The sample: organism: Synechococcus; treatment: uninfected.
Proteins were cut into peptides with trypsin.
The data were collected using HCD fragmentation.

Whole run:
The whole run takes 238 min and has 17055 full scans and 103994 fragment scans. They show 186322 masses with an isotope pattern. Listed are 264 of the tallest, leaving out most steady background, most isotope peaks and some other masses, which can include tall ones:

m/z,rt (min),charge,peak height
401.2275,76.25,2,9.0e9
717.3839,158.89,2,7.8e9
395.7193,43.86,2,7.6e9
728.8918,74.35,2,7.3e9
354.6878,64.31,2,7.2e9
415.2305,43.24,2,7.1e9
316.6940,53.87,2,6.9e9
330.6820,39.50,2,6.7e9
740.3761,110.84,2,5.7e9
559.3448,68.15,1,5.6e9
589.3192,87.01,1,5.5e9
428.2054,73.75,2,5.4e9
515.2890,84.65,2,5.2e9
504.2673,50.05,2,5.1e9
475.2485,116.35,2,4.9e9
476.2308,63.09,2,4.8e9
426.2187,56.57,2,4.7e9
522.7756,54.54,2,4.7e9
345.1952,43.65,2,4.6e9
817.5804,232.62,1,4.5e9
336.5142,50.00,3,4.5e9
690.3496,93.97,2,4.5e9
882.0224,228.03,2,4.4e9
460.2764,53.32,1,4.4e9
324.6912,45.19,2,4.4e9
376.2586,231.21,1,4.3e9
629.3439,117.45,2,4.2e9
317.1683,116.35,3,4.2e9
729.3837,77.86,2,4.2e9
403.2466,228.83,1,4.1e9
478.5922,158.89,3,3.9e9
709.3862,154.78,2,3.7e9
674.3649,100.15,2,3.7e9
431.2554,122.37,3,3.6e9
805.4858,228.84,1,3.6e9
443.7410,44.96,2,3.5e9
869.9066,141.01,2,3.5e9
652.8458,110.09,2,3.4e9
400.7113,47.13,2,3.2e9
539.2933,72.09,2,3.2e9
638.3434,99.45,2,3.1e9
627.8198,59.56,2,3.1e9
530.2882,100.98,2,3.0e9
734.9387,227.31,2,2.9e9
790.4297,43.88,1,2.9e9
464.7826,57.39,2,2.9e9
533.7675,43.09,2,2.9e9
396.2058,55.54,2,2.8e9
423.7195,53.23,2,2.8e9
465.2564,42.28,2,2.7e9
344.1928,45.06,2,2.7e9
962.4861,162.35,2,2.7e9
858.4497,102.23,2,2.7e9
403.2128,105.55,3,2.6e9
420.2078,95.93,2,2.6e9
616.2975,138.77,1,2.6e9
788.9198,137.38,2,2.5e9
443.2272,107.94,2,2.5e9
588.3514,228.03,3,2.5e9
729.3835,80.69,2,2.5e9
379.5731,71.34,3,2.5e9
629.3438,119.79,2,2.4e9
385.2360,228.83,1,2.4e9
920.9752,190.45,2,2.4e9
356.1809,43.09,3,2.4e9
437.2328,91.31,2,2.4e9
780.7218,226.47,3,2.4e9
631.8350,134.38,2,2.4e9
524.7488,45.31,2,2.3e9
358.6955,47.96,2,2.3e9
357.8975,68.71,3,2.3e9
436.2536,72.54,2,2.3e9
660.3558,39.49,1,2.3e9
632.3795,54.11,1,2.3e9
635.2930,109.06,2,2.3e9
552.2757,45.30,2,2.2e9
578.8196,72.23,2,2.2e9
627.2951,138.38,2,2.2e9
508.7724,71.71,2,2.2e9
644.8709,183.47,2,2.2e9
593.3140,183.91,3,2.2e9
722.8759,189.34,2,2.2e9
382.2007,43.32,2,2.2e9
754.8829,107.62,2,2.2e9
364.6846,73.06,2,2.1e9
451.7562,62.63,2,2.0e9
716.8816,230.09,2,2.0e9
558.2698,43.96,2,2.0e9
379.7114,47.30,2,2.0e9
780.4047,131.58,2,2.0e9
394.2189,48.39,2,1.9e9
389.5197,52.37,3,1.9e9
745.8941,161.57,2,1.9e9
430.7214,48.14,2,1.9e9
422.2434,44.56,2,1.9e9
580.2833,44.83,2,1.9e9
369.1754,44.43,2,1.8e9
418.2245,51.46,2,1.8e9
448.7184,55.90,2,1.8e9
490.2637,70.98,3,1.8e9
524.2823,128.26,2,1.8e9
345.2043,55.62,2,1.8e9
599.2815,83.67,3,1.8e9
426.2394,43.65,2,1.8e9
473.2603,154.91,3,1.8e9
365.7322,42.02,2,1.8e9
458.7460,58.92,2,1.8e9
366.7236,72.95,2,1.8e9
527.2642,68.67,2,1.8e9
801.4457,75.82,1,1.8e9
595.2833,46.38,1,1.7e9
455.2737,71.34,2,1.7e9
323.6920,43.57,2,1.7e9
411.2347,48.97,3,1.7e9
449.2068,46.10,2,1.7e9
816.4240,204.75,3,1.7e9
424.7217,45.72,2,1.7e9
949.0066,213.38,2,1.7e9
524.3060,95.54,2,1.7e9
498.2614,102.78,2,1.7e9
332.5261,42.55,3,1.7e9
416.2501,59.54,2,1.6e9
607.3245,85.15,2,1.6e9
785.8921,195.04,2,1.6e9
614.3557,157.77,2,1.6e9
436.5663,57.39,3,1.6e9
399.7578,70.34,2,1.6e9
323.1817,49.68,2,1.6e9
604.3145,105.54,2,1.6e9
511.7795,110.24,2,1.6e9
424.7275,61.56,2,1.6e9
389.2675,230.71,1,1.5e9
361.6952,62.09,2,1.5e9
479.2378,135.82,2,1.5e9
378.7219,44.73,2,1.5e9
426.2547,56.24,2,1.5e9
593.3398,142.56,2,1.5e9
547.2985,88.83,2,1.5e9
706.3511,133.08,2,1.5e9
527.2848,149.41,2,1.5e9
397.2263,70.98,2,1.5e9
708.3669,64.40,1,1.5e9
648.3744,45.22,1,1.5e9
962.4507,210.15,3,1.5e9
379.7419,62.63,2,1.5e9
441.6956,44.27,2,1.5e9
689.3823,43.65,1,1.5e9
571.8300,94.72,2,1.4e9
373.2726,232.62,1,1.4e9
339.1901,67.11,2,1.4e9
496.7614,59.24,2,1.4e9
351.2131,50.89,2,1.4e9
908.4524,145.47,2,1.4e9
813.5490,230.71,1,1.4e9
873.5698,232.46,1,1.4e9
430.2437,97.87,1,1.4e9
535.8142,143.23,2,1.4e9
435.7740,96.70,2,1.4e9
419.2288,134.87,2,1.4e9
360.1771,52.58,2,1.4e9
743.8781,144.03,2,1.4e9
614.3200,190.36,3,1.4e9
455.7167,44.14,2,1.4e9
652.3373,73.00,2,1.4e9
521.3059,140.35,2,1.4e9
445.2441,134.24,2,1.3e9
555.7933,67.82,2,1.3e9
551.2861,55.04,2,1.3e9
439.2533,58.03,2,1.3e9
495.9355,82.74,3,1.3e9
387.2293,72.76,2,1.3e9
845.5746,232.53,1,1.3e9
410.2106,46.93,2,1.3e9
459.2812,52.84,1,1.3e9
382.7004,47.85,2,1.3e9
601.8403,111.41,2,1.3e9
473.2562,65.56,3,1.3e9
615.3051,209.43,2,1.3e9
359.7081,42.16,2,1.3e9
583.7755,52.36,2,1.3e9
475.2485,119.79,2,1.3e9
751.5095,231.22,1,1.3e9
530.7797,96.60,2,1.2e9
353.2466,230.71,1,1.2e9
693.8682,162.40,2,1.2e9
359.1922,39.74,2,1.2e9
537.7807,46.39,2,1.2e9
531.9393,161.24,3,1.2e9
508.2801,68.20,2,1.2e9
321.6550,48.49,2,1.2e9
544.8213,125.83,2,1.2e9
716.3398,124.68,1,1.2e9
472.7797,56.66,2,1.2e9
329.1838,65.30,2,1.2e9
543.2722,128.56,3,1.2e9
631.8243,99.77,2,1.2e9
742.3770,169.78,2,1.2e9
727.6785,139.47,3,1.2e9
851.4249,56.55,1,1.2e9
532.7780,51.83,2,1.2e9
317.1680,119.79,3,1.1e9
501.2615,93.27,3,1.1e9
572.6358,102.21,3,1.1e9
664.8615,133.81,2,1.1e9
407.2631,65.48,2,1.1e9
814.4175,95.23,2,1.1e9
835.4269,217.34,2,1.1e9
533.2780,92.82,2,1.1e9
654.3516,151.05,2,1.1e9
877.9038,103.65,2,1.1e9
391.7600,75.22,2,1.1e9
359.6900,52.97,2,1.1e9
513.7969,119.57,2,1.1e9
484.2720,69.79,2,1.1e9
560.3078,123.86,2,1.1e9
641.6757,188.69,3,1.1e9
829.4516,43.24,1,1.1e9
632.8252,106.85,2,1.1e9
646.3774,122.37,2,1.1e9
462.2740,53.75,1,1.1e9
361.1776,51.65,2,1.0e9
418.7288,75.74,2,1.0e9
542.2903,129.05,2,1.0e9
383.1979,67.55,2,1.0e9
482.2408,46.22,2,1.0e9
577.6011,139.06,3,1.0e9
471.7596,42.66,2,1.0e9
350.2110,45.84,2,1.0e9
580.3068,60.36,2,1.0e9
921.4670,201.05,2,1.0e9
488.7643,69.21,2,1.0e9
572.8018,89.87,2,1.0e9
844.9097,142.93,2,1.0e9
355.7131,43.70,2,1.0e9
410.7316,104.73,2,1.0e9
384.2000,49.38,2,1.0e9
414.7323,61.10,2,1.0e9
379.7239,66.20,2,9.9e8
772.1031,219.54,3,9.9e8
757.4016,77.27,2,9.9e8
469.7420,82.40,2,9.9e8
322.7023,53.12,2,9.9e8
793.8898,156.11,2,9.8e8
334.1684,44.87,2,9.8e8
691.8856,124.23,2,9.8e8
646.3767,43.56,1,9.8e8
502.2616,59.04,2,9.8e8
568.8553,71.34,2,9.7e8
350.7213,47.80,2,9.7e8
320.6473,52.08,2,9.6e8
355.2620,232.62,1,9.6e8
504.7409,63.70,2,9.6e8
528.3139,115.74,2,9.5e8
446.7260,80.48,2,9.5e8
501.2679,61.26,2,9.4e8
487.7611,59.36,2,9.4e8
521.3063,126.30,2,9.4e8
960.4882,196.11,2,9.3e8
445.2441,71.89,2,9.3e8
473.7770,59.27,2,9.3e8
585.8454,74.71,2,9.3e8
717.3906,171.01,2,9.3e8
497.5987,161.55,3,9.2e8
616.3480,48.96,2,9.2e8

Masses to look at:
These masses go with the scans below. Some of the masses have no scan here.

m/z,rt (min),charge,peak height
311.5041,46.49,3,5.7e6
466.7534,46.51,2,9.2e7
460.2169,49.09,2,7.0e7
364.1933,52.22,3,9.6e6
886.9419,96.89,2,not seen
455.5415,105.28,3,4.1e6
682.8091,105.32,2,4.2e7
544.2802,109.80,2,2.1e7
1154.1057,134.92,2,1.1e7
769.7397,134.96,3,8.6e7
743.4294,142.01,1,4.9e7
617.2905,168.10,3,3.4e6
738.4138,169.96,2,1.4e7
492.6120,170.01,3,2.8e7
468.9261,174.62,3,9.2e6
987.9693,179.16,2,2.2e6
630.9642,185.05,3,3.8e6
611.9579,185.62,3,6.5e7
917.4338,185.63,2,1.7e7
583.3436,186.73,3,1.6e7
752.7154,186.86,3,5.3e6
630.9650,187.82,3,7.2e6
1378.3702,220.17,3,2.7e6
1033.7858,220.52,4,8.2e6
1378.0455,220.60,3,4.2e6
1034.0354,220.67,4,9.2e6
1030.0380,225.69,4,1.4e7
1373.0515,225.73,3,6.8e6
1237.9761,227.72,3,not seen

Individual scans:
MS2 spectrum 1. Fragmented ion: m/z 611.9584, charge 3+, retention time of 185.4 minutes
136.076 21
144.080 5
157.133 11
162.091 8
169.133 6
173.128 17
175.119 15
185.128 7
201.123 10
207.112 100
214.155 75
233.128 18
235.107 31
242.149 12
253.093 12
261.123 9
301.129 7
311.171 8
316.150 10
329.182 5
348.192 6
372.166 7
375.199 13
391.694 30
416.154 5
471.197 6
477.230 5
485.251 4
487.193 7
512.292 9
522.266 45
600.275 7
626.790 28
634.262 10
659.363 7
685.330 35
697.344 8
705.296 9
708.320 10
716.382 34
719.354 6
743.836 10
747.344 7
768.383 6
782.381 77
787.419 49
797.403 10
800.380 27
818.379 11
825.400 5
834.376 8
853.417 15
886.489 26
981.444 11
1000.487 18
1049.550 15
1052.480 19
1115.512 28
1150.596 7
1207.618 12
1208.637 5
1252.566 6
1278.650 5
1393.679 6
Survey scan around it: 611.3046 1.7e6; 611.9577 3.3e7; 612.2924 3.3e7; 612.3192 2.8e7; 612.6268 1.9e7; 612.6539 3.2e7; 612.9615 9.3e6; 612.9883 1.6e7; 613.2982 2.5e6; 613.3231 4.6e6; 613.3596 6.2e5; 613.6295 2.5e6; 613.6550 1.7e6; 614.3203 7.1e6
Rank 1: SFIAYHDFAPYFAER, 99%
Peak assignments: imm. Y = 136.076, internal IA-28 = 157.133, y1 = 175.119, internal IA = 185.128, a2 = 207.112, internal PY-28 = 233.128, b2 = 235.107, internal HD = 253.093, internal PY = 261.123, internal YH = 301.129, b3 = 348.192, internal AYH = 372.166, y3 = 375.199, y6^2 = 391.694, internal YHD = 416.154, internal HDFA = 471.197, internal IAYH = 485.251, internal AYHD = 487.193, y4 = 522.266, y10^2 = 626.790, y5 = 685.330, y11^2 = 708.320, b6 = 719.354, y12^2 = 743.836, y6 = 782.381, y13^2 = 800.380, b7 = 834.376, y7 = 853.417, b8 = 981.444, y8 = 1000.487, b9 = 1052.480, y9 = 1115.512, y10 = 1252.566

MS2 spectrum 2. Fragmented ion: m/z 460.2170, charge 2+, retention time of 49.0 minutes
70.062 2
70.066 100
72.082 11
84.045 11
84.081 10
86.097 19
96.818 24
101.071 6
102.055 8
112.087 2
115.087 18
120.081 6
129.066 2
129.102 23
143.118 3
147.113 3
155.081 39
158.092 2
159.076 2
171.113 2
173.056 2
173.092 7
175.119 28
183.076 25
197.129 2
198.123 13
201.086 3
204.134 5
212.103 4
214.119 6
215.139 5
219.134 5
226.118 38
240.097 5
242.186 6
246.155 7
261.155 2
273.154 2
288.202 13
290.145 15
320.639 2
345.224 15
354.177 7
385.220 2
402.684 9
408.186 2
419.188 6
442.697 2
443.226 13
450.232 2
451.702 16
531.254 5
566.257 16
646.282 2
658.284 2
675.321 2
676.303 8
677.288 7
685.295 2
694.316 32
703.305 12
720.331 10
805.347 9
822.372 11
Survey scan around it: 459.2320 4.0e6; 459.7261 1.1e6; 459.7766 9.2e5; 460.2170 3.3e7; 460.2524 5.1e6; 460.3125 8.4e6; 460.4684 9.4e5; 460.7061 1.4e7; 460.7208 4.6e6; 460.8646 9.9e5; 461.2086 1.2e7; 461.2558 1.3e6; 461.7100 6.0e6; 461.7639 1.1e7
Rank 1: PQQFEDR, 99%
Peak assignments: imm. P = 70.066, imm. E-18 = 84.045, imm. Q = 101.071, imm. E = 102.055, imm. R-17 = 112.087, imm. F = 120.081, y1-17 = 158.092, y1 = 175.119, a2 = 198.123, b2 = 226.118, y2 = 290.145, b3 = 354.177, y6-18^2 = 402.684, y3 = 419.188, precursor-17^2 = 451.702, y4 = 566.257, y5-18 = 676.303, y5-17 = 677.288, y5 = 694.316, y6-17 = 805.347, y6 = 822.372

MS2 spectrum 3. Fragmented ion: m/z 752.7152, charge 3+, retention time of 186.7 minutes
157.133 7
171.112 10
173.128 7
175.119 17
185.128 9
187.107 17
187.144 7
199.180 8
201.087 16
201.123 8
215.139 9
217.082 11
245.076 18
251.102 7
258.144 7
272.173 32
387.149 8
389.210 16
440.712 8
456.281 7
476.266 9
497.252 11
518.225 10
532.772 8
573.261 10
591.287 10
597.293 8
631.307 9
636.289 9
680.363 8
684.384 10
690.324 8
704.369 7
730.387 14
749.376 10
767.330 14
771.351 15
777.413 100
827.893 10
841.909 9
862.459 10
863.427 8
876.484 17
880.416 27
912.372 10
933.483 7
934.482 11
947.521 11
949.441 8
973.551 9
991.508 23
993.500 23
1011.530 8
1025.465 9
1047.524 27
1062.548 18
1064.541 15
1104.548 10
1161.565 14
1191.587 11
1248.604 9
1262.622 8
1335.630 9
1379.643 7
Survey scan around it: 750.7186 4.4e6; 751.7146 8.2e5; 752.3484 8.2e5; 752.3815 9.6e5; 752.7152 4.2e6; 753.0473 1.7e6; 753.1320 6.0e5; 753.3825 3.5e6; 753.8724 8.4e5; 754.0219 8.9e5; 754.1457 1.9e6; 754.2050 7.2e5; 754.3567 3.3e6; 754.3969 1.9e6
Rank 1: MPGHMNVLLAEADVPYEQLK as its M+1 isotope, 90%
Peak assignments: internal LA-28 = 157.133, internal LA = 185.128, internal AE = 201.087, internal AEAD = 387.149, y6^2 = 389.210, b8^2 = 440.712, b9^2 = 497.252, internal PYEQ = 518.225, b10^2 = 532.772, b11^2 = 597.293, internal PYEQL = 631.307, internal PGHMNV = 636.289, y5 = 680.363, b13^2 = 690.324, b7 = 767.330, y6 = 777.413, y7 = 876.484, b8 = 880.416, y8 = 991.508, b9 = 993.500, y9 = 1062.548, b10 = 1064.541, y10 = 1191.587, y11 = 1262.622, b13 = 1379.643

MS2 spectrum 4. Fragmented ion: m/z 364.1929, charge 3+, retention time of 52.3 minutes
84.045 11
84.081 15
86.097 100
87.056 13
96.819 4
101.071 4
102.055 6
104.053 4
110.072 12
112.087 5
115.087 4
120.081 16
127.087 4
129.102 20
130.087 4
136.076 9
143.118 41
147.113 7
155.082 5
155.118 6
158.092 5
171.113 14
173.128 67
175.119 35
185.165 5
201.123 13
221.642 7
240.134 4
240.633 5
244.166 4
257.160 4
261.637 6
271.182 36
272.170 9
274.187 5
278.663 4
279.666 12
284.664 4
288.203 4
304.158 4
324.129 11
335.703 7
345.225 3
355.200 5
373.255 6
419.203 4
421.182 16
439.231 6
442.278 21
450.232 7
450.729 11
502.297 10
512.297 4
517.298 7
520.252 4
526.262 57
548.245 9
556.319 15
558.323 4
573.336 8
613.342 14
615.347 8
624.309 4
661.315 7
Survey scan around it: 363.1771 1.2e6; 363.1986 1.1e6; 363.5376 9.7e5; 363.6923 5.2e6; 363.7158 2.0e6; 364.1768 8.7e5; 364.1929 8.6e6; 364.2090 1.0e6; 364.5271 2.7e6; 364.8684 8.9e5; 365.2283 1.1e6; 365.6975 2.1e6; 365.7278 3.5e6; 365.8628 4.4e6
Rank 1: HDAPPAEVVR, 99%
Peak assignments: imm. E-18 = 84.045, imm. E = 102.055, imm. H = 110.072, imm. R-17 = 112.087, y1-17 = 158.092, y1 = 175.119, y2-17 = 257.160, y2 = 274.187, b3 = 324.129, y3 = 373.255, b4 = 421.182, y4 = 502.297, y5 = 573.336
Likely co-fragmented peptide: LGNPVAR, charge 2, m/z 363.72; its peaks: b2 = 171.113, y3 = 345.225, y4 = 442.278, y5 = 556.319, y6 = 613.342

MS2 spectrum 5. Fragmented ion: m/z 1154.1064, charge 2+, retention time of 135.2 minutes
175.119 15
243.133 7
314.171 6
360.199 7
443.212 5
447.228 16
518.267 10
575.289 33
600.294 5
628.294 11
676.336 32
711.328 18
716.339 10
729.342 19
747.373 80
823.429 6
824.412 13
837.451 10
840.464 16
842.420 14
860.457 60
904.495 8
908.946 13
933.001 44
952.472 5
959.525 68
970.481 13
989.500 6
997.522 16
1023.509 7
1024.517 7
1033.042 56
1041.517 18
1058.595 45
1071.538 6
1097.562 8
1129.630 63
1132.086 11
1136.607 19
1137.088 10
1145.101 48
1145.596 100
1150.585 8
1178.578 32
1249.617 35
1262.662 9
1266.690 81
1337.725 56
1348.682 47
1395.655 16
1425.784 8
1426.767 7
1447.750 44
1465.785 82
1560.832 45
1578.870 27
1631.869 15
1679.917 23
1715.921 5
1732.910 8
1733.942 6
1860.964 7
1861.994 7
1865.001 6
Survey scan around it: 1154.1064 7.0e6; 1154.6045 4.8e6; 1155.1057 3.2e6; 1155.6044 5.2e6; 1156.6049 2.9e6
Rank 1: IEAEGQTIQAHAVVIATGASANR, 99%
Peak assignments: y1 = 175.119, b2 = 243.133, b3 = 314.171, y3 = 360.199, b4 = 443.212, y4 = 447.228, y5 = 518.267, y6 = 575.289, a6 = 600.294, b6 = 628.294, y7 = 676.336, b7-18 = 711.328, b7 = 729.342, y8 = 747.373, b8-18 = 824.412, y17^2 = 840.464, b8 = 842.420, y9 = 860.457, y18^2 = 904.495, y19^2 = 933.001, b9-18 = 952.472, y10 = 959.525, b9 = 970.481, y20^2 = 997.522, b10-18 = 1023.509, b10-18 iso1 = 1024.517, y21^2 = 1033.042, b10 = 1041.517, y11 = 1058.595, y22^2 = 1097.562, y12 = 1129.630, precursor-18^2 = 1145.101, precursor-17^2 = 1145.596, a11 = 1150.585, b11 = 1178.578, b12 = 1249.617, y13 = 1266.690, y14 = 1337.725, b13 = 1348.682, b14 = 1447.750, y15 = 1465.785, b15 = 1560.832, y16 = 1578.870, b16 = 1631.869, y17 = 1679.917, b17 = 1732.910, b19 = 1860.964, y19 = 1865.001

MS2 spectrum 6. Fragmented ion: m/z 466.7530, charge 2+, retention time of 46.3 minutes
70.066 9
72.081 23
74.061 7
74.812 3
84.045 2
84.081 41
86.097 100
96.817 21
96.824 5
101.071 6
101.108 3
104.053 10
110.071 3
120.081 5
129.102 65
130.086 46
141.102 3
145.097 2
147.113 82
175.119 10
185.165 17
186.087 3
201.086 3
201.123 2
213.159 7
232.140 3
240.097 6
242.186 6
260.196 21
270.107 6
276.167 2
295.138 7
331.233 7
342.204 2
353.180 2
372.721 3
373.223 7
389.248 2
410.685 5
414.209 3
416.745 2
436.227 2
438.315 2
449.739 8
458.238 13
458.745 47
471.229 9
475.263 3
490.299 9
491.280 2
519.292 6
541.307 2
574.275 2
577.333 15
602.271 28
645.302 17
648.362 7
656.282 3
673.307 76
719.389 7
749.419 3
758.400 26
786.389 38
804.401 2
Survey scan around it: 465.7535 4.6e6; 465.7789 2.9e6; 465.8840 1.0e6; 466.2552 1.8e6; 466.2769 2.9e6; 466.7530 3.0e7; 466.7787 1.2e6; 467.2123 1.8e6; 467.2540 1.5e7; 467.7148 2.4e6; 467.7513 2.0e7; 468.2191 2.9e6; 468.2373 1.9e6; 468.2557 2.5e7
Rank 1: RQEGMALK, 99%
Peak assignments: imm. E-18 = 84.045, imm. K-17 = 84.081, imm. L/I = 86.097, imm. Q = 101.071, imm. K = 101.108, imm. M = 104.053, y1-18 = 129.102, y1-17 = 130.086, y1 = 147.113, y2-18 = 242.186, y2 = 260.196, y3 = 331.233, b3 = 414.209, precursor-17^2 = 458.238, b4 = 471.229, y5 = 519.292, a5 = 574.275, b5 = 602.271, b6-17 = 656.282, b6 = 673.307, a7 = 758.400, b7 = 786.389
Likely co-fragmented peptide: QGTASTLTR, charge 2, m/z 467.75; its peaks: y1 = 175.119, b2 = 186.087, y2 = 276.167, y3 = 389.248, y4 = 490.299, y5 = 577.333, y6 = 648.362

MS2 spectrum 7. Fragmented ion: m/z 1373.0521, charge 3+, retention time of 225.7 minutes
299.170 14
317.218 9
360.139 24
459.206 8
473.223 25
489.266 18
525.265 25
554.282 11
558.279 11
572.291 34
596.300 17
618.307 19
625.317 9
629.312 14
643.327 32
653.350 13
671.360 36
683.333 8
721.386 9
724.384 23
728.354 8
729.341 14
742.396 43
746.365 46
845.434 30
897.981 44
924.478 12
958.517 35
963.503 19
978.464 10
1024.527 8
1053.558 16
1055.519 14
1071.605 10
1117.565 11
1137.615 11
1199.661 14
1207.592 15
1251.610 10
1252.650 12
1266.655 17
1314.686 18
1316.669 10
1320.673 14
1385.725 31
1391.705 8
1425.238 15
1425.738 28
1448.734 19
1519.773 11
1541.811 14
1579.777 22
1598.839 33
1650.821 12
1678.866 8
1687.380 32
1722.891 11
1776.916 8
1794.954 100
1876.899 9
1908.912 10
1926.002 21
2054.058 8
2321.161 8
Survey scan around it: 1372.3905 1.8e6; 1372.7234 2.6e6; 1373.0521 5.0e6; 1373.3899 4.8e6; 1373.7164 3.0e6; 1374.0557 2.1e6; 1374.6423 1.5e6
Rank 1: TEEIVVAPGQLEPVGSVQDIQMPVGGVADQILVQEGDAVK as its M+2 isotope, 99%
Peak assignments: internal GQL = 299.170, y3 = 317.218, b3 = 360.139, b4 = 473.223, y5 = 489.266, internal PGQLE = 525.265, b5-18 = 554.282, b5 = 572.291, y6 = 618.307, b6-18 = 653.350, b6 = 671.360, b7-18 = 724.384, y7-18 = 728.354, y7-17 = 729.341, b7 = 742.396, y7 = 746.365, y8 = 845.434, y18^2 = 897.981, y9 = 958.517, y19^2 = 963.503, b10 = 1024.527, y10 = 1071.605, b11 = 1137.615, y11 = 1199.661, b12 = 1266.655, y12 = 1314.686, y13 = 1385.725, y28^2 = 1425.238, y28^2 iso1 = 1425.738, y15 = 1541.811, y16 = 1598.839, y33-17^2 = 1678.866, y33^2 = 1687.380, y34^2 = 1722.891, y18 = 1794.954, y19 = 1926.002, y20 = 2054.058, b22 = 2321.161

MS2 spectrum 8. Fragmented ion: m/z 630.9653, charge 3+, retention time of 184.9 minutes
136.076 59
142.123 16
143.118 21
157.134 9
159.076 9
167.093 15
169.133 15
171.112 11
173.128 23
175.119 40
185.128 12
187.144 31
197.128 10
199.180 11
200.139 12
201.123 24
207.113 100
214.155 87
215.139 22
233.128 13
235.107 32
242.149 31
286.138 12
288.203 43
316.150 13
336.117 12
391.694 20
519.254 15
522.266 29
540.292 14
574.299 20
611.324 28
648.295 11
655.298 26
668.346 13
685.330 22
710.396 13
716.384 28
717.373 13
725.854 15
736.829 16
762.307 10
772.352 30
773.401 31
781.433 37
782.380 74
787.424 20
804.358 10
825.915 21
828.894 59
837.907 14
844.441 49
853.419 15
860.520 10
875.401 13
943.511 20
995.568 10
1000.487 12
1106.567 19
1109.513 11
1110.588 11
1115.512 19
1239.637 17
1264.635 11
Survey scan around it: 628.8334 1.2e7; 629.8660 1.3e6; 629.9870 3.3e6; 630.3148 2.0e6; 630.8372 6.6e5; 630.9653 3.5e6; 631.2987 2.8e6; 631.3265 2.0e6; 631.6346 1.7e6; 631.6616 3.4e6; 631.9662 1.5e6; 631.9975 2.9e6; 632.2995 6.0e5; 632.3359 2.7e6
Against scan 1, this peptide measures about 57.02 Da heavier. Shared peaks include that scan's y1, y4, y5, y6, y6^2, y7, y8 and y9. Shifted by that mass, divided by the ion's charge: that scan's b9 to 1109.513, y10^2 to 655.298, y11^2 to 736.829, y12^2 to 772.352, y13^2 to 828.894.
Rank 1: SFIAYH[Carbamidomethyl]DFAPYFAER, 90%
Peak assignments: imm. Y = 136.076, y1 = 175.119, a2 = 207.113, b2 = 235.107, y6^2 = 391.694, y4 = 522.266, y10^2 = 655.298, y5 = 685.330, y11^2 = 736.829, y12^2 = 772.352, y6 = 782.380, y13^2 = 828.894, y7 = 853.419, y8 = 1000.487, b9 = 1109.513, y9 = 1115.512

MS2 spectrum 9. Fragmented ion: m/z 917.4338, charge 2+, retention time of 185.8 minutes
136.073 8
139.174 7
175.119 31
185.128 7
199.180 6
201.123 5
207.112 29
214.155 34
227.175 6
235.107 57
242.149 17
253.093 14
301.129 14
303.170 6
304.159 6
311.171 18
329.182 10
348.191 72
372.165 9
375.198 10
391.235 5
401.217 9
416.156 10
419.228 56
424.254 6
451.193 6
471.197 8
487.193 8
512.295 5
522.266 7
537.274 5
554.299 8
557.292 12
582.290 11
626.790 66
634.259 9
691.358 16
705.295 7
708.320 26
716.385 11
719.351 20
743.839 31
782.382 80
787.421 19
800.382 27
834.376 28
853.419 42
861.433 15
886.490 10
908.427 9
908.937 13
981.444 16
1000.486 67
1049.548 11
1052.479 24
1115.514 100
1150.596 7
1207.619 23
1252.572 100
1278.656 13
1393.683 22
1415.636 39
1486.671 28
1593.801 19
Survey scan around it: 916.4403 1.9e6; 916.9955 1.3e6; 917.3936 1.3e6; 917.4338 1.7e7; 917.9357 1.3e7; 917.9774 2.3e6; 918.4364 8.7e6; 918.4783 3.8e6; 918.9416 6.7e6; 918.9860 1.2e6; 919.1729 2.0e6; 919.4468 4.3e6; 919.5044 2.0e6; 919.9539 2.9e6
The same neutral mass as scan 1, in a different charge state and at about the same time. Recurring here: scan 1's y7, y8, y9, y10, y10^2, y11^2, y12^2 and y13^2.
Rank 1: SFIAYHDFAPYFAER, 99%
Peak assignments: imm. Y = 136.073, y1 = 175.119, internal IA = 185.128, a2 = 207.112, b2 = 235.107, internal HD = 253.093, internal YH = 301.129, y2 = 304.159, b3 = 348.191, internal AYH = 372.165, y3 = 375.198, a4 = 391.235, b4-18 = 401.217, internal YHD = 416.156, b4 = 419.228, internal HDFA = 471.197, internal AYHD = 487.193, y4 = 522.266, a5 = 554.299, b5 = 582.290, y10^2 = 626.790, a6 = 691.358, y11^2 = 708.320, b6 = 719.351, y12^2 = 743.839, y6 = 782.382, y13^2 = 800.382, b7 = 834.376, y7 = 853.419, precursor-18^2 = 908.427, b8 = 981.444, y8 = 1000.486, b9 = 1052.479, y9 = 1115.514, y10 = 1252.572, y11 = 1415.636, y12 = 1486.671

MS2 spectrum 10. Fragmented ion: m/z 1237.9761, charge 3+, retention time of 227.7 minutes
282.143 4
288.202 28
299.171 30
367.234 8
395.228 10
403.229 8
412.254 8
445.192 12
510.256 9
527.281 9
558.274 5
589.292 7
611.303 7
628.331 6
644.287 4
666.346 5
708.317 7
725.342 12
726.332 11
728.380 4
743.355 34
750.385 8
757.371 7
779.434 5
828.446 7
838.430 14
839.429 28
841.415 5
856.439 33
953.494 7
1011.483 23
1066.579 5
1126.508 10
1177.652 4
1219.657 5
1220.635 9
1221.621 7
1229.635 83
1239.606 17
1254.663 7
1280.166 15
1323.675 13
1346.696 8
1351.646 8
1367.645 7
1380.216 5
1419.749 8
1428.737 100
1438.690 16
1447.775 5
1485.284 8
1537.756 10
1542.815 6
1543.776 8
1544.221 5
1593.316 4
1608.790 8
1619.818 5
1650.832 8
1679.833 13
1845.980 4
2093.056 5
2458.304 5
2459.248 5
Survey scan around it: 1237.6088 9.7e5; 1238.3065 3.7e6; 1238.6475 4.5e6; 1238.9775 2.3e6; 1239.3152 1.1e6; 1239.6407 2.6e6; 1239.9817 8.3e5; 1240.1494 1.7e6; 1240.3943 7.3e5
Rank 1: QAVIDTDLPLSTPPTAGELIAAVAQLDGDHLADDLR, 99%
Peak assignments: b3-17 = 282.143, y2 = 288.202, b3 = 299.171, b4-17 = 395.228, y3 = 403.229, b4 = 412.254, internal IDTD = 445.192, b5-17 = 510.256, b5 = 527.281, y5 = 589.292, b6-17 = 611.303, b6 = 628.331, b7-18 = 725.342, b7-17 = 726.332, b7 = 743.355, a8 = 828.446, b8-18 = 838.430, y7 = 839.429, b8 = 856.439, b9 = 953.494, y9 = 1011.483, b10 = 1066.579, y10 = 1126.508, y24-18^2 = 1220.635, y24^2 = 1229.635, y11 = 1239.606, b12 = 1254.663, y25^2 = 1280.166, y26^2 = 1323.675, y12 = 1367.645, y27^2 = 1380.216, y28-18^2 = 1419.749, y28^2 = 1428.737, y13 = 1438.690, y29^2 = 1485.284, y14 = 1537.756, y31^2 = 1593.316, y15 = 1608.790, y32^2 = 1650.832, y16 = 1679.833

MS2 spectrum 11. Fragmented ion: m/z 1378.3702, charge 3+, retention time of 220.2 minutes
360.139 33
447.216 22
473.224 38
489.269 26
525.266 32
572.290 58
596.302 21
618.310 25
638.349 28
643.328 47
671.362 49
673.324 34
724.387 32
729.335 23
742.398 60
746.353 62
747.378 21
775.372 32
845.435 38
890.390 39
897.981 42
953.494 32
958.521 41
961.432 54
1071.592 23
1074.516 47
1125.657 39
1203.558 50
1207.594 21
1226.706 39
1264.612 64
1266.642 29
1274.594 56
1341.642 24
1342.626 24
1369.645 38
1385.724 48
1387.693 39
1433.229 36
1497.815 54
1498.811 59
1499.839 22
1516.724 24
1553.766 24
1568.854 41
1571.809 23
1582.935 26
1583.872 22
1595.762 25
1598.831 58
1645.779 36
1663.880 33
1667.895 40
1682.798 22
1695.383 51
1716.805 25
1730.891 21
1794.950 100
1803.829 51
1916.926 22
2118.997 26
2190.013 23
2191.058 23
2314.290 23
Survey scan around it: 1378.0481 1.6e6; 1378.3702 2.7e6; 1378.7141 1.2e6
Rank 1: TEEIVVAPGQLEPVGSVQDIQM[Oxidation]PVGGVADQILVQEGDAVK as its M+2 isotope, 70%; else TEEIVVAPGQLEPVGSVQ[Deamidated]DIQM[Oxidation]PVGGVADQILVQEGDAVK as its M+1 isotope, 5%
The extra dalton could be deamidation or an isotope peak.
Peak assignments (top candidate): b3 = 360.139, b4 = 473.224, y5 = 489.269, internal PGQLE = 525.266, b5 = 572.290, y6 = 618.310, b6 = 671.362, b7-18 = 724.387, y7-17 = 729.335, b7 = 742.398, y7 = 746.353, y8 = 845.435, y18^2 = 897.981, y9 = 958.521, y10 = 1071.592, b12 = 1266.642, y13 = 1385.724, y28^2 = 1433.229, y16 = 1598.831, y33^2 = 1695.383, y34^2 = 1730.891, y18 = 1794.950

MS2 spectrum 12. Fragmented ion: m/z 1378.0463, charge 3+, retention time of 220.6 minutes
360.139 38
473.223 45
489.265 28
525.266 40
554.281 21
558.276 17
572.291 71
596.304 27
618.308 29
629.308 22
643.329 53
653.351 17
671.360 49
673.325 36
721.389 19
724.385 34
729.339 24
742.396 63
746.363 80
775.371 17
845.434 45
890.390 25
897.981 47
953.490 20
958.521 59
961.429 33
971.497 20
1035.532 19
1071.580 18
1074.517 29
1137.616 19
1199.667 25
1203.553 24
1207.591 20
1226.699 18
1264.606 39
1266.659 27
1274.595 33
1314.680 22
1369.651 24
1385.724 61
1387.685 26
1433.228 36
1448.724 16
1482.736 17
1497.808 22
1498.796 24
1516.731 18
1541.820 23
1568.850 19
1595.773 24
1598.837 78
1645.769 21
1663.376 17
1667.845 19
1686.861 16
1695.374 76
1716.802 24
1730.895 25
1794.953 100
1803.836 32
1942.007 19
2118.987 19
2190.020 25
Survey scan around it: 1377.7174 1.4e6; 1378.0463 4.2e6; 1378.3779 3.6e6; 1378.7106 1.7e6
Rank 1: TEEIVVAPGQLEPVGSVQDIQM[Oxidation]PVGGVADQILVQEGDAVK as its M+1 isotope, 99%
Peak assignments: b3 = 360.139, b4 = 473.223, y5 = 489.265, internal PGQLE = 525.266, b5-18 = 554.281, b5 = 572.291, y6 = 618.308, b6-18 = 653.351, b6 = 671.360, b7-18 = 724.385, y7-17 = 729.339, b7 = 742.396, y7 = 746.363, y8 = 845.434, y18^2 = 897.981, y9 = 958.521, y19^2 = 971.497, y20^2 = 1035.532, b11 = 1137.616, y11 = 1199.667, b12 = 1266.659, y12 = 1314.680, y13 = 1385.724, y28^2 = 1433.228, y15 = 1541.820, y16 = 1598.837, y33-17^2 = 1686.861, y33^2 = 1695.374, y34^2 = 1730.895, y18 = 1794.953, y19 = 1942.007

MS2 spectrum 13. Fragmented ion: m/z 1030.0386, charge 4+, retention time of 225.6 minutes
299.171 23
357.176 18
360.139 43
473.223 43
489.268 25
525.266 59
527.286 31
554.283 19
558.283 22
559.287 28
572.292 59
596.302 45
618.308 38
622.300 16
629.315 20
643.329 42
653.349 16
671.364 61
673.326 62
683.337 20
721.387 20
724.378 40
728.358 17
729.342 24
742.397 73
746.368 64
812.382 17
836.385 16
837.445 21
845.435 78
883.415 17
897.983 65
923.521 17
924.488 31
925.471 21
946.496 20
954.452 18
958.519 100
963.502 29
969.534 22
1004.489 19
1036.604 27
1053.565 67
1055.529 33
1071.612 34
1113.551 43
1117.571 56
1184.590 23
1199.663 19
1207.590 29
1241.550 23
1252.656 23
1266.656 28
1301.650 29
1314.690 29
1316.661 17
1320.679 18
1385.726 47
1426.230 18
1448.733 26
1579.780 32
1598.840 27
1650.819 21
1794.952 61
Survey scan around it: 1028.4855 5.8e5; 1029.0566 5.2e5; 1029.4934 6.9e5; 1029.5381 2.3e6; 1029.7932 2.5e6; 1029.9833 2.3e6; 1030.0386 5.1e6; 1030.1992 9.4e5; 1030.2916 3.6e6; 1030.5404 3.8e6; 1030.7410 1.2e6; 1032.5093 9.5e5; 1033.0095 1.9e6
Rank 1: TEEIVVAPGQLEPVGSVQDIQMPVGGVADQILVQEGDAVK as its M+2 isotope, 85%
Peak assignments: internal GQL = 299.171, internal QDI = 357.176, b3 = 360.139, b4 = 473.223, y5 = 489.268, internal PGQLE = 525.266, b5-18 = 554.283, b5 = 572.292, y6 = 618.308, b6-18 = 653.349, b6 = 671.364, y7-18 = 728.358, y7-17 = 729.342, b7 = 742.397, y7 = 746.368, y8 = 845.435, y18^2 = 897.983, y9 = 958.519, y19^2 = 963.502, y10 = 1071.612, y11 = 1199.663, b12 = 1266.656, y12 = 1314.690, y13 = 1385.726, y16 = 1598.840, y18 = 1794.952

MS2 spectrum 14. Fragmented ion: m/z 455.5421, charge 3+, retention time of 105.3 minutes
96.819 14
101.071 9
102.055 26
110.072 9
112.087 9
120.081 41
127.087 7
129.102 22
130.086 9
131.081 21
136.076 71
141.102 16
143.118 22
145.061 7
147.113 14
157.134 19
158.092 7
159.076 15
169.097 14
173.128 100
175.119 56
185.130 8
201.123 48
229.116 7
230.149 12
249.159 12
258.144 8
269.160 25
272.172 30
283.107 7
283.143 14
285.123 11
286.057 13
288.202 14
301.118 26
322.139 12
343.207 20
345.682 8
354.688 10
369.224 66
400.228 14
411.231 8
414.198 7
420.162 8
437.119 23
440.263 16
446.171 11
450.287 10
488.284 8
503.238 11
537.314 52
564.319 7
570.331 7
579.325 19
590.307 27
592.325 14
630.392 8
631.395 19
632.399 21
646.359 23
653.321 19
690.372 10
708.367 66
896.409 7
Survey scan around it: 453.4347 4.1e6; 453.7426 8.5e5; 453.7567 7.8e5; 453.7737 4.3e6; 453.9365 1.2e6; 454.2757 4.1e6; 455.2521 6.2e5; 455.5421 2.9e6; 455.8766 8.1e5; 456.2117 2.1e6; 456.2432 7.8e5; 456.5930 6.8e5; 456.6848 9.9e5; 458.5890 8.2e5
Rank 1: SAYFDDEPAPPR, 99%
Peak assignments: imm. E = 102.055, imm. R-17 = 112.087, imm. F = 120.081, a2 = 131.081, imm. Y = 136.076, y1-17 = 158.092, b2 = 159.076, y1 = 175.119, y5^2 = 269.160, y2 = 272.172, b3 = 322.139, y3 = 369.224, y4 = 440.263, y5 = 537.314, y8 = 896.409

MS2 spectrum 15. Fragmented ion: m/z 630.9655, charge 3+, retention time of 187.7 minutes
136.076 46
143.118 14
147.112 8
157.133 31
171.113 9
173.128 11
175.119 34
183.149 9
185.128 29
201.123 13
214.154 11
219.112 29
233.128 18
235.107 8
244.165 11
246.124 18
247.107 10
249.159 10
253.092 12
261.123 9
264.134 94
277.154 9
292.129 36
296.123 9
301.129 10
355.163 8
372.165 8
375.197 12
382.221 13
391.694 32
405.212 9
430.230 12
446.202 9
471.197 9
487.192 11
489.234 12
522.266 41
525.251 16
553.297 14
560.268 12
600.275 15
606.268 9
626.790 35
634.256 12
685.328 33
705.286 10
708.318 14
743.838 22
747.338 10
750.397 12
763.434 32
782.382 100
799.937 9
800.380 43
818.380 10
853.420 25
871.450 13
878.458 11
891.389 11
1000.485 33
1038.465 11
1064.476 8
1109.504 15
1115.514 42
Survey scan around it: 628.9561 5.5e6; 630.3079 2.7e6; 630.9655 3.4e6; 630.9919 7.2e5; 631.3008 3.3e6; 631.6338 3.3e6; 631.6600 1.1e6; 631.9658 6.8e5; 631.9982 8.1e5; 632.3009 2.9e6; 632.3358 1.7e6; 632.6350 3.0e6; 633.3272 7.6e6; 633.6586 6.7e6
Rank 1: [Carbamidomethyl]-SFIAYHDFAPYFAER, 40%
Peak assignments: imm. Y = 136.076, internal IA-28 = 157.133, y1 = 175.119, internal IA = 185.128, internal FA = 219.112, internal PY-28 = 233.128, internal AY = 235.107, internal HD = 253.092, internal PY = 261.123, a2 = 264.134, b2 = 292.129, internal YH = 301.129, internal AYH = 372.165, y3 = 375.197, y6^2 = 391.694, b3 = 405.212, b7^2 = 446.202, internal HDFA = 471.197, internal AYHD = 487.192, y4 = 522.266, y10^2 = 626.790, y5 = 685.328, y11^2 = 708.318, y12^2 = 743.838, y6 = 782.382, y13^2 = 800.380, y7 = 853.420, b7 = 891.389, y8 = 1000.485, b8 = 1038.465, b9 = 1109.504, y9 = 1115.514

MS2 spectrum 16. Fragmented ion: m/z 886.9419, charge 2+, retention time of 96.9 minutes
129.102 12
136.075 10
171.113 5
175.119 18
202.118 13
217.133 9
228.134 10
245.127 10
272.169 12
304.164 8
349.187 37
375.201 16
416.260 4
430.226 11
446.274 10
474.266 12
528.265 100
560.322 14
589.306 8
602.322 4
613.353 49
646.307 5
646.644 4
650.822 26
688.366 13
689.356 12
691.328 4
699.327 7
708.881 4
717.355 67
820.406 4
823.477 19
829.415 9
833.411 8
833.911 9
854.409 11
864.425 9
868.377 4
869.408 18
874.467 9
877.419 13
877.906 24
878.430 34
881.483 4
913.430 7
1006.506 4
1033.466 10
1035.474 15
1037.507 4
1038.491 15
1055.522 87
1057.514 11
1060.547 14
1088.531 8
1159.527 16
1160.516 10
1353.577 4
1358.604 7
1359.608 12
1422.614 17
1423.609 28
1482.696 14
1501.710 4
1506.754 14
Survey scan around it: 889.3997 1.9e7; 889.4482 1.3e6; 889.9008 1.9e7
Rank 1: FGVAVQDPETDQGRPR as its M+1 isotope, 99%
Peak assignments: internal VA = 171.113, y1 = 175.119, internal VQ = 228.134, y2 = 272.169, b3 = 304.164, b4 = 375.201, a5 = 446.274, b5 = 474.266, y9^2 = 528.265, b6 = 602.322, y5 = 613.353, a7 = 689.356, b7 = 717.355, y7 = 829.415, precursor-18^2 = 877.419, y9-18 = 1037.507, y9-17 = 1038.491, y9 = 1055.522, b11 = 1159.527, b14-18 = 1482.696

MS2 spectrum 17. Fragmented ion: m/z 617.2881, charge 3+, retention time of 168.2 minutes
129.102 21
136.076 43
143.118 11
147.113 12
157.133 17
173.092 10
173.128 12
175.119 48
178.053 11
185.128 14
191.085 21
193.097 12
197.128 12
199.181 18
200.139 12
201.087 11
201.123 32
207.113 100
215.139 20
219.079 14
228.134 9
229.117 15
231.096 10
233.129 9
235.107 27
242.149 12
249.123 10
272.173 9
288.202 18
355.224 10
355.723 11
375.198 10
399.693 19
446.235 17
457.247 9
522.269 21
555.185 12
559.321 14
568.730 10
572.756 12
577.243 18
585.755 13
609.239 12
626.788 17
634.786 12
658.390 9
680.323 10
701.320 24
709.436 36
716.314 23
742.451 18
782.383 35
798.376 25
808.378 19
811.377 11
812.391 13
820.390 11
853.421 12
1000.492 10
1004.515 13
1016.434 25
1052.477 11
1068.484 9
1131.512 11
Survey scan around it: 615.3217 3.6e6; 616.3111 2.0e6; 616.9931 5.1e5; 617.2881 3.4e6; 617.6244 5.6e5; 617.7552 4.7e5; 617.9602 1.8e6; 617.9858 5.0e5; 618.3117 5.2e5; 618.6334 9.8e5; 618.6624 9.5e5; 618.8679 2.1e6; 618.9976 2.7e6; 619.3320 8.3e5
Rank 1: SFIAYHDFAP[Oxidation]YFAER, 40%; else SFIAYH[Oxidation]DFAPYFAER, 20%
These differ only in where the modification sits.
Peak assignments (top candidate): imm. Y = 136.076, y1 = 175.119, a2 = 207.113, b2 = 235.107, y3 = 375.198, y6^2 = 399.693, y4 = 522.269, y10^2 = 634.786, y11^2 = 716.314, y6 = 798.376, y13^2 = 808.378, b9 = 1052.477, y9 = 1131.512

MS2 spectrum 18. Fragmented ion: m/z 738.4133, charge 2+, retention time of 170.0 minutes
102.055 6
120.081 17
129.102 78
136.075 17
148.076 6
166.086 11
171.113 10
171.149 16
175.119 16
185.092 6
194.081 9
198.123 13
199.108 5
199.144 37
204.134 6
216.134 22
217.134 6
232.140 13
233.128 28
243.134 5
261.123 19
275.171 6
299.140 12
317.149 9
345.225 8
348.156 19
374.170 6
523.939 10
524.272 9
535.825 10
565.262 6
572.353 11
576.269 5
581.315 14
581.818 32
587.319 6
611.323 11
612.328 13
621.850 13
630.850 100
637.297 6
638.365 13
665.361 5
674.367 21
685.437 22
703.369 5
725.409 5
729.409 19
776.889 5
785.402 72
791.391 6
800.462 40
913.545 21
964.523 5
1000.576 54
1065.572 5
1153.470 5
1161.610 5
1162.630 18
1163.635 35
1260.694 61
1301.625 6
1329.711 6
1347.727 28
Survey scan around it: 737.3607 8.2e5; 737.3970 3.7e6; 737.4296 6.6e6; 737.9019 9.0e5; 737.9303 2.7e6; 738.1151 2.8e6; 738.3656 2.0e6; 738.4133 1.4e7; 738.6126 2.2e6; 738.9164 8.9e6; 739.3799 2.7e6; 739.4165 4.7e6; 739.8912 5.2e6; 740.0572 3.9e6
Rank 1: KSPYSIDLNLLGR, 99%
Peak assignments: imm. Y = 136.075, internal LG = 171.113, y1 = 175.119, internal SP = 185.092, b2-18 = 198.123, b2-17 = 199.108, b2 = 216.134, y2 = 232.140, internal PY-28 = 233.128, internal PY = 261.123, y3 = 345.225, internal SPY = 348.156, y5 = 572.353, internal PYSID = 576.269, y11-18^2 = 621.850, y11^2 = 630.850, y12-18^2 = 665.361, y12^2 = 674.367, y6 = 685.437, precursor-18^2 = 729.409, b7 = 791.391, y7 = 800.462, y8 = 913.545, y9 = 1000.576, y10 = 1163.635, y11 = 1260.694, y12-18 = 1329.711, y12 = 1347.727

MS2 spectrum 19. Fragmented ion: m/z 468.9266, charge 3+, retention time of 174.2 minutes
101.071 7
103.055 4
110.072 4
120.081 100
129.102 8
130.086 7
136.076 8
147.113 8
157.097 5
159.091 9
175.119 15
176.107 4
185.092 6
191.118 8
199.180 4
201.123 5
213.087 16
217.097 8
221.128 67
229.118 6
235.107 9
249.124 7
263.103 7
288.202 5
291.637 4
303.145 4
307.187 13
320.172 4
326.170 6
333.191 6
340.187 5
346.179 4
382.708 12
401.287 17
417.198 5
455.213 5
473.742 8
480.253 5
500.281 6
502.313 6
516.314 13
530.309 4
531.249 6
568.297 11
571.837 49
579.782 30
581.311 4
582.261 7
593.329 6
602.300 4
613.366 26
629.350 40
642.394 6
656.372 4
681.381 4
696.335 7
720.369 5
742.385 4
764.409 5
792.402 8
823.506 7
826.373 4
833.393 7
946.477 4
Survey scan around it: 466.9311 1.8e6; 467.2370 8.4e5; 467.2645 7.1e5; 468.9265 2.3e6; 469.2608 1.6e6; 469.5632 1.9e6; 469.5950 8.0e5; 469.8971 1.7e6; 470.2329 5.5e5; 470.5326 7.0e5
Rank 1: FDYRPLPDLLR, 99%
Peak assignments: imm. F = 120.081, imm. Y = 136.076, y1 = 175.119, internal PD-28 = 185.092, internal DL-28 = 201.123, internal PD = 213.087, internal DL = 229.118, a2 = 235.107, b2 = 263.103, y2 = 288.202, b4^2 = 291.637, y5^2 = 307.187, internal YR = 320.172, internal LPD = 326.170, y3 = 401.287, y4 = 516.314, internal YRPL = 530.309, y9^2 = 571.837, b4 = 582.261, y5 = 613.366, y10^2 = 629.350, a6 = 764.409, b6 = 792.402, y7 = 823.506

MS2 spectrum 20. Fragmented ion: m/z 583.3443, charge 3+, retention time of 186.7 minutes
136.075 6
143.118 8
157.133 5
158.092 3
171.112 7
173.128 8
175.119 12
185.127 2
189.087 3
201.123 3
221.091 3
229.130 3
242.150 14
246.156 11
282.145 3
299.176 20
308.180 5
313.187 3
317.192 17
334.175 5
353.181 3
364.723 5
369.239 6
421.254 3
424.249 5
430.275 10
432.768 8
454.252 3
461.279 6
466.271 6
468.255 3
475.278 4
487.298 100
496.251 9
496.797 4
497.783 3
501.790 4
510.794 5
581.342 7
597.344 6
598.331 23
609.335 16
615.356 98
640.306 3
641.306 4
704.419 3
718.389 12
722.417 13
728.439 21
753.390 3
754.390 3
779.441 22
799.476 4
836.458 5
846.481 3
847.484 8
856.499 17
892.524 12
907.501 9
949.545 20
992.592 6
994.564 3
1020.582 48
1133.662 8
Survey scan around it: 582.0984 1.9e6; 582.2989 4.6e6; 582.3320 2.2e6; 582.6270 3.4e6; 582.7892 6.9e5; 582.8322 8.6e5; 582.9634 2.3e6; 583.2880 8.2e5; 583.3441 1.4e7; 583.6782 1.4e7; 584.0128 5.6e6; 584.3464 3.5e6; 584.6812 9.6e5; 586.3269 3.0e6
Rank 1: TSLGHIIGIGAIQGLAAR, 99%
Peak assignments: internal LG-28 = 143.118, internal AI-28 = 157.133, y1-17 = 158.092, internal LG = 171.112, internal SL-28 = 173.128, y1 = 175.119, internal AI = 185.127, b2 = 189.087, internal SL = 201.123, y2-17 = 229.130, internal IQ = 242.150, y2 = 246.156, y6^2 = 308.180, internal AIQ = 313.187, y3 = 317.192, y7^2 = 364.723, internal LGHI = 421.254, y4 = 430.275, b10-18^2 = 466.271, a5 = 468.255, b10^2 = 475.278, y5 = 487.298, b5 = 496.251, b11-18^2 = 501.790, b11^2 = 510.794, a6 = 581.342, y6-17 = 598.331, b6 = 609.335, y6 = 615.356, b7 = 722.417, y7 = 728.439, b8 = 779.441, y8 = 799.476, y9 = 856.499, b9 = 892.524, b10 = 949.545, a11 = 992.592, b11 = 1020.582, b12 = 1133.662

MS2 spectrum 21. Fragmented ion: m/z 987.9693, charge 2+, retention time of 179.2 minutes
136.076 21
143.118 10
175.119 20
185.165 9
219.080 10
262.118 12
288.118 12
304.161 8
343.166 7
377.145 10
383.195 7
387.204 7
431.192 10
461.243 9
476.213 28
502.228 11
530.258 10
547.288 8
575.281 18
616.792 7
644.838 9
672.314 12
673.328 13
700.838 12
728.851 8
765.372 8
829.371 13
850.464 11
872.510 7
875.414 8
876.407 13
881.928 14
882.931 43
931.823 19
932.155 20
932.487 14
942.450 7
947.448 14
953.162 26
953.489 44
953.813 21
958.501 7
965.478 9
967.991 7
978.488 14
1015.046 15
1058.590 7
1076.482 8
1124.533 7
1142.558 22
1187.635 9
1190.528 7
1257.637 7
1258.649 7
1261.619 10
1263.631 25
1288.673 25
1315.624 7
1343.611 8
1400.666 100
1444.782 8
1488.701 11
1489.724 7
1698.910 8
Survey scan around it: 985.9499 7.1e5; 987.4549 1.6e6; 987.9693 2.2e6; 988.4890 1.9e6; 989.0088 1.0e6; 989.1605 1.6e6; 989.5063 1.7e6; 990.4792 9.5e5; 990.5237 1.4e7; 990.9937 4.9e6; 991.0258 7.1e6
Rank 1: VDFNVPLNEAGAITDDT[Formyl]R, 40%
Peak assignments: y1 = 175.119, y2 = 304.161, internal DFN = 377.145, b4 = 476.213, a5 = 547.288, b5 = 575.281, y13^2 = 700.838, y8 = 876.407, y9 = 947.448, y10 = 1076.482, y11 = 1190.528, y13 = 1400.666

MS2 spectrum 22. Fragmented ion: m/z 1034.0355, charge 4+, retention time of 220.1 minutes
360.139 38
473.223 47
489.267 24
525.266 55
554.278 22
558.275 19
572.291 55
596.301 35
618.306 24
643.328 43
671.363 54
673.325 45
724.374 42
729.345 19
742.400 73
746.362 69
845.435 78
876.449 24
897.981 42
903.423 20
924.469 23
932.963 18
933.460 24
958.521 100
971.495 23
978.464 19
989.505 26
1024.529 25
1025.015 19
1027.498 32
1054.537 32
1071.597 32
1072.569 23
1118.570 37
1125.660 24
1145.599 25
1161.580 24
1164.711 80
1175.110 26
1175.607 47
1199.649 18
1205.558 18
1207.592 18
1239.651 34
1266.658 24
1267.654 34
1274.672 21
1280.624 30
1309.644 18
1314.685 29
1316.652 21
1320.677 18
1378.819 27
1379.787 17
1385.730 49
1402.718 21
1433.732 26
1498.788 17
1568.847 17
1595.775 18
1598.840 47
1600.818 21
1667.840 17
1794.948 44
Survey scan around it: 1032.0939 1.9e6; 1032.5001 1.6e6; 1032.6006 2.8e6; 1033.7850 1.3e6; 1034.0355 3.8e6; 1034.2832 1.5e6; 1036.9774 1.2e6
Rank 1: TEEIVVAPGQLEPVGSVQDIQM[Oxidation]PVGGVADQILVQEGDAVK as its M+2 isotope, 85%
Peak assignments: b3 = 360.139, b4 = 473.223, y5 = 489.267, internal PGQLE = 525.266, b5-18 = 554.278, b5 = 572.291, y6 = 618.306, b6 = 671.363, b7-18 = 724.374, y7-17 = 729.345, b7 = 742.400, y7 = 746.362, y8 = 845.435, y18^2 = 897.981, y9 = 958.521, y19^2 = 971.495, b10 = 1024.529, y10 = 1071.597, y11 = 1199.649, b12 = 1266.658, b12 iso1 = 1267.654, y12 = 1314.685, y13 = 1385.730, y16 = 1598.840, y18 = 1794.948

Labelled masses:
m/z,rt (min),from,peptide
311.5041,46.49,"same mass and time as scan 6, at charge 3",RQEGMALK
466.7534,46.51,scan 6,RQEGMALK
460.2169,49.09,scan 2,PQQFEDR
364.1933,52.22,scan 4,HDAPPAEVVR
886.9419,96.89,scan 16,FGVAVQDPETDQGRPR as its M+1 isotope
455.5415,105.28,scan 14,SAYFDDEPAPPR
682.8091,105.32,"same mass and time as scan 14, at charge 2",SAYFDDEPAPPR
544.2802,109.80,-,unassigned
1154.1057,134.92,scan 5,IEAEGQTIQAHAVVIATGASANR
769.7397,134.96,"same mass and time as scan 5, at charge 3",IEAEGQTIQAHAVVIATGASANR
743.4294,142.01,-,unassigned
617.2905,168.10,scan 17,SFIAYHDFAP[Oxidation]YFAER (only a guess)
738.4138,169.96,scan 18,KSPYSIDLNLLGR
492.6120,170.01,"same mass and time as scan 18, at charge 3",KSPYSIDLNLLGR
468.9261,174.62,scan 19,FDYRPLPDLLR
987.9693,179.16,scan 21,VDFNVPLNEAGAITDDT[Formyl]R (only a guess)
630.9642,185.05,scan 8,SFIAYH[Carbamidomethyl]DFAPYFAER
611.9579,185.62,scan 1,SFIAYHDFAPYFAER
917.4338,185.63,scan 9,SFIAYHDFAPYFAER
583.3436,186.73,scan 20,TSLGHIIGIGAIQGLAAR
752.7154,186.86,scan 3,MPGHMNVLLAEADVPYEQLK as its M+1 isotope
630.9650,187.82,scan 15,[Carbamidomethyl]-SFIAYHDFAPYFAER (only a guess)
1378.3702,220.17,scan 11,TEEIVVAPGQLEPVGSVQDIQM[Oxidation]PVGGVADQILVQEGDAVK as its M+2 isotope (uncertain)
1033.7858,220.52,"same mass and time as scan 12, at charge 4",TEEIVVAPGQLEPVGSVQDIQM[Oxidation]PVGGVADQILVQEGDAVK as its M+1 isotope
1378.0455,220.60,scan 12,TEEIVVAPGQLEPVGSVQDIQM[Oxidation]PVGGVADQILVQEGDAVK as its M+1 isotope
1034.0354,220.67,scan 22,TEEIVVAPGQLEPVGSVQDIQM[Oxidation]PVGGVADQILVQEGDAVK as its M+2 isotope
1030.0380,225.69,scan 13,TEEIVVAPGQLEPVGSVQDIQMPVGGVADQILVQEGDAVK as its M+2 isotope
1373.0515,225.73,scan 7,TEEIVVAPGQLEPVGSVQDIQMPVGGVADQILVQEGDAVK as its M+2 isotope
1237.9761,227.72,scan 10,QAVIDTDLPLSTPPTAGELIAAVAQLDGDHLADDLR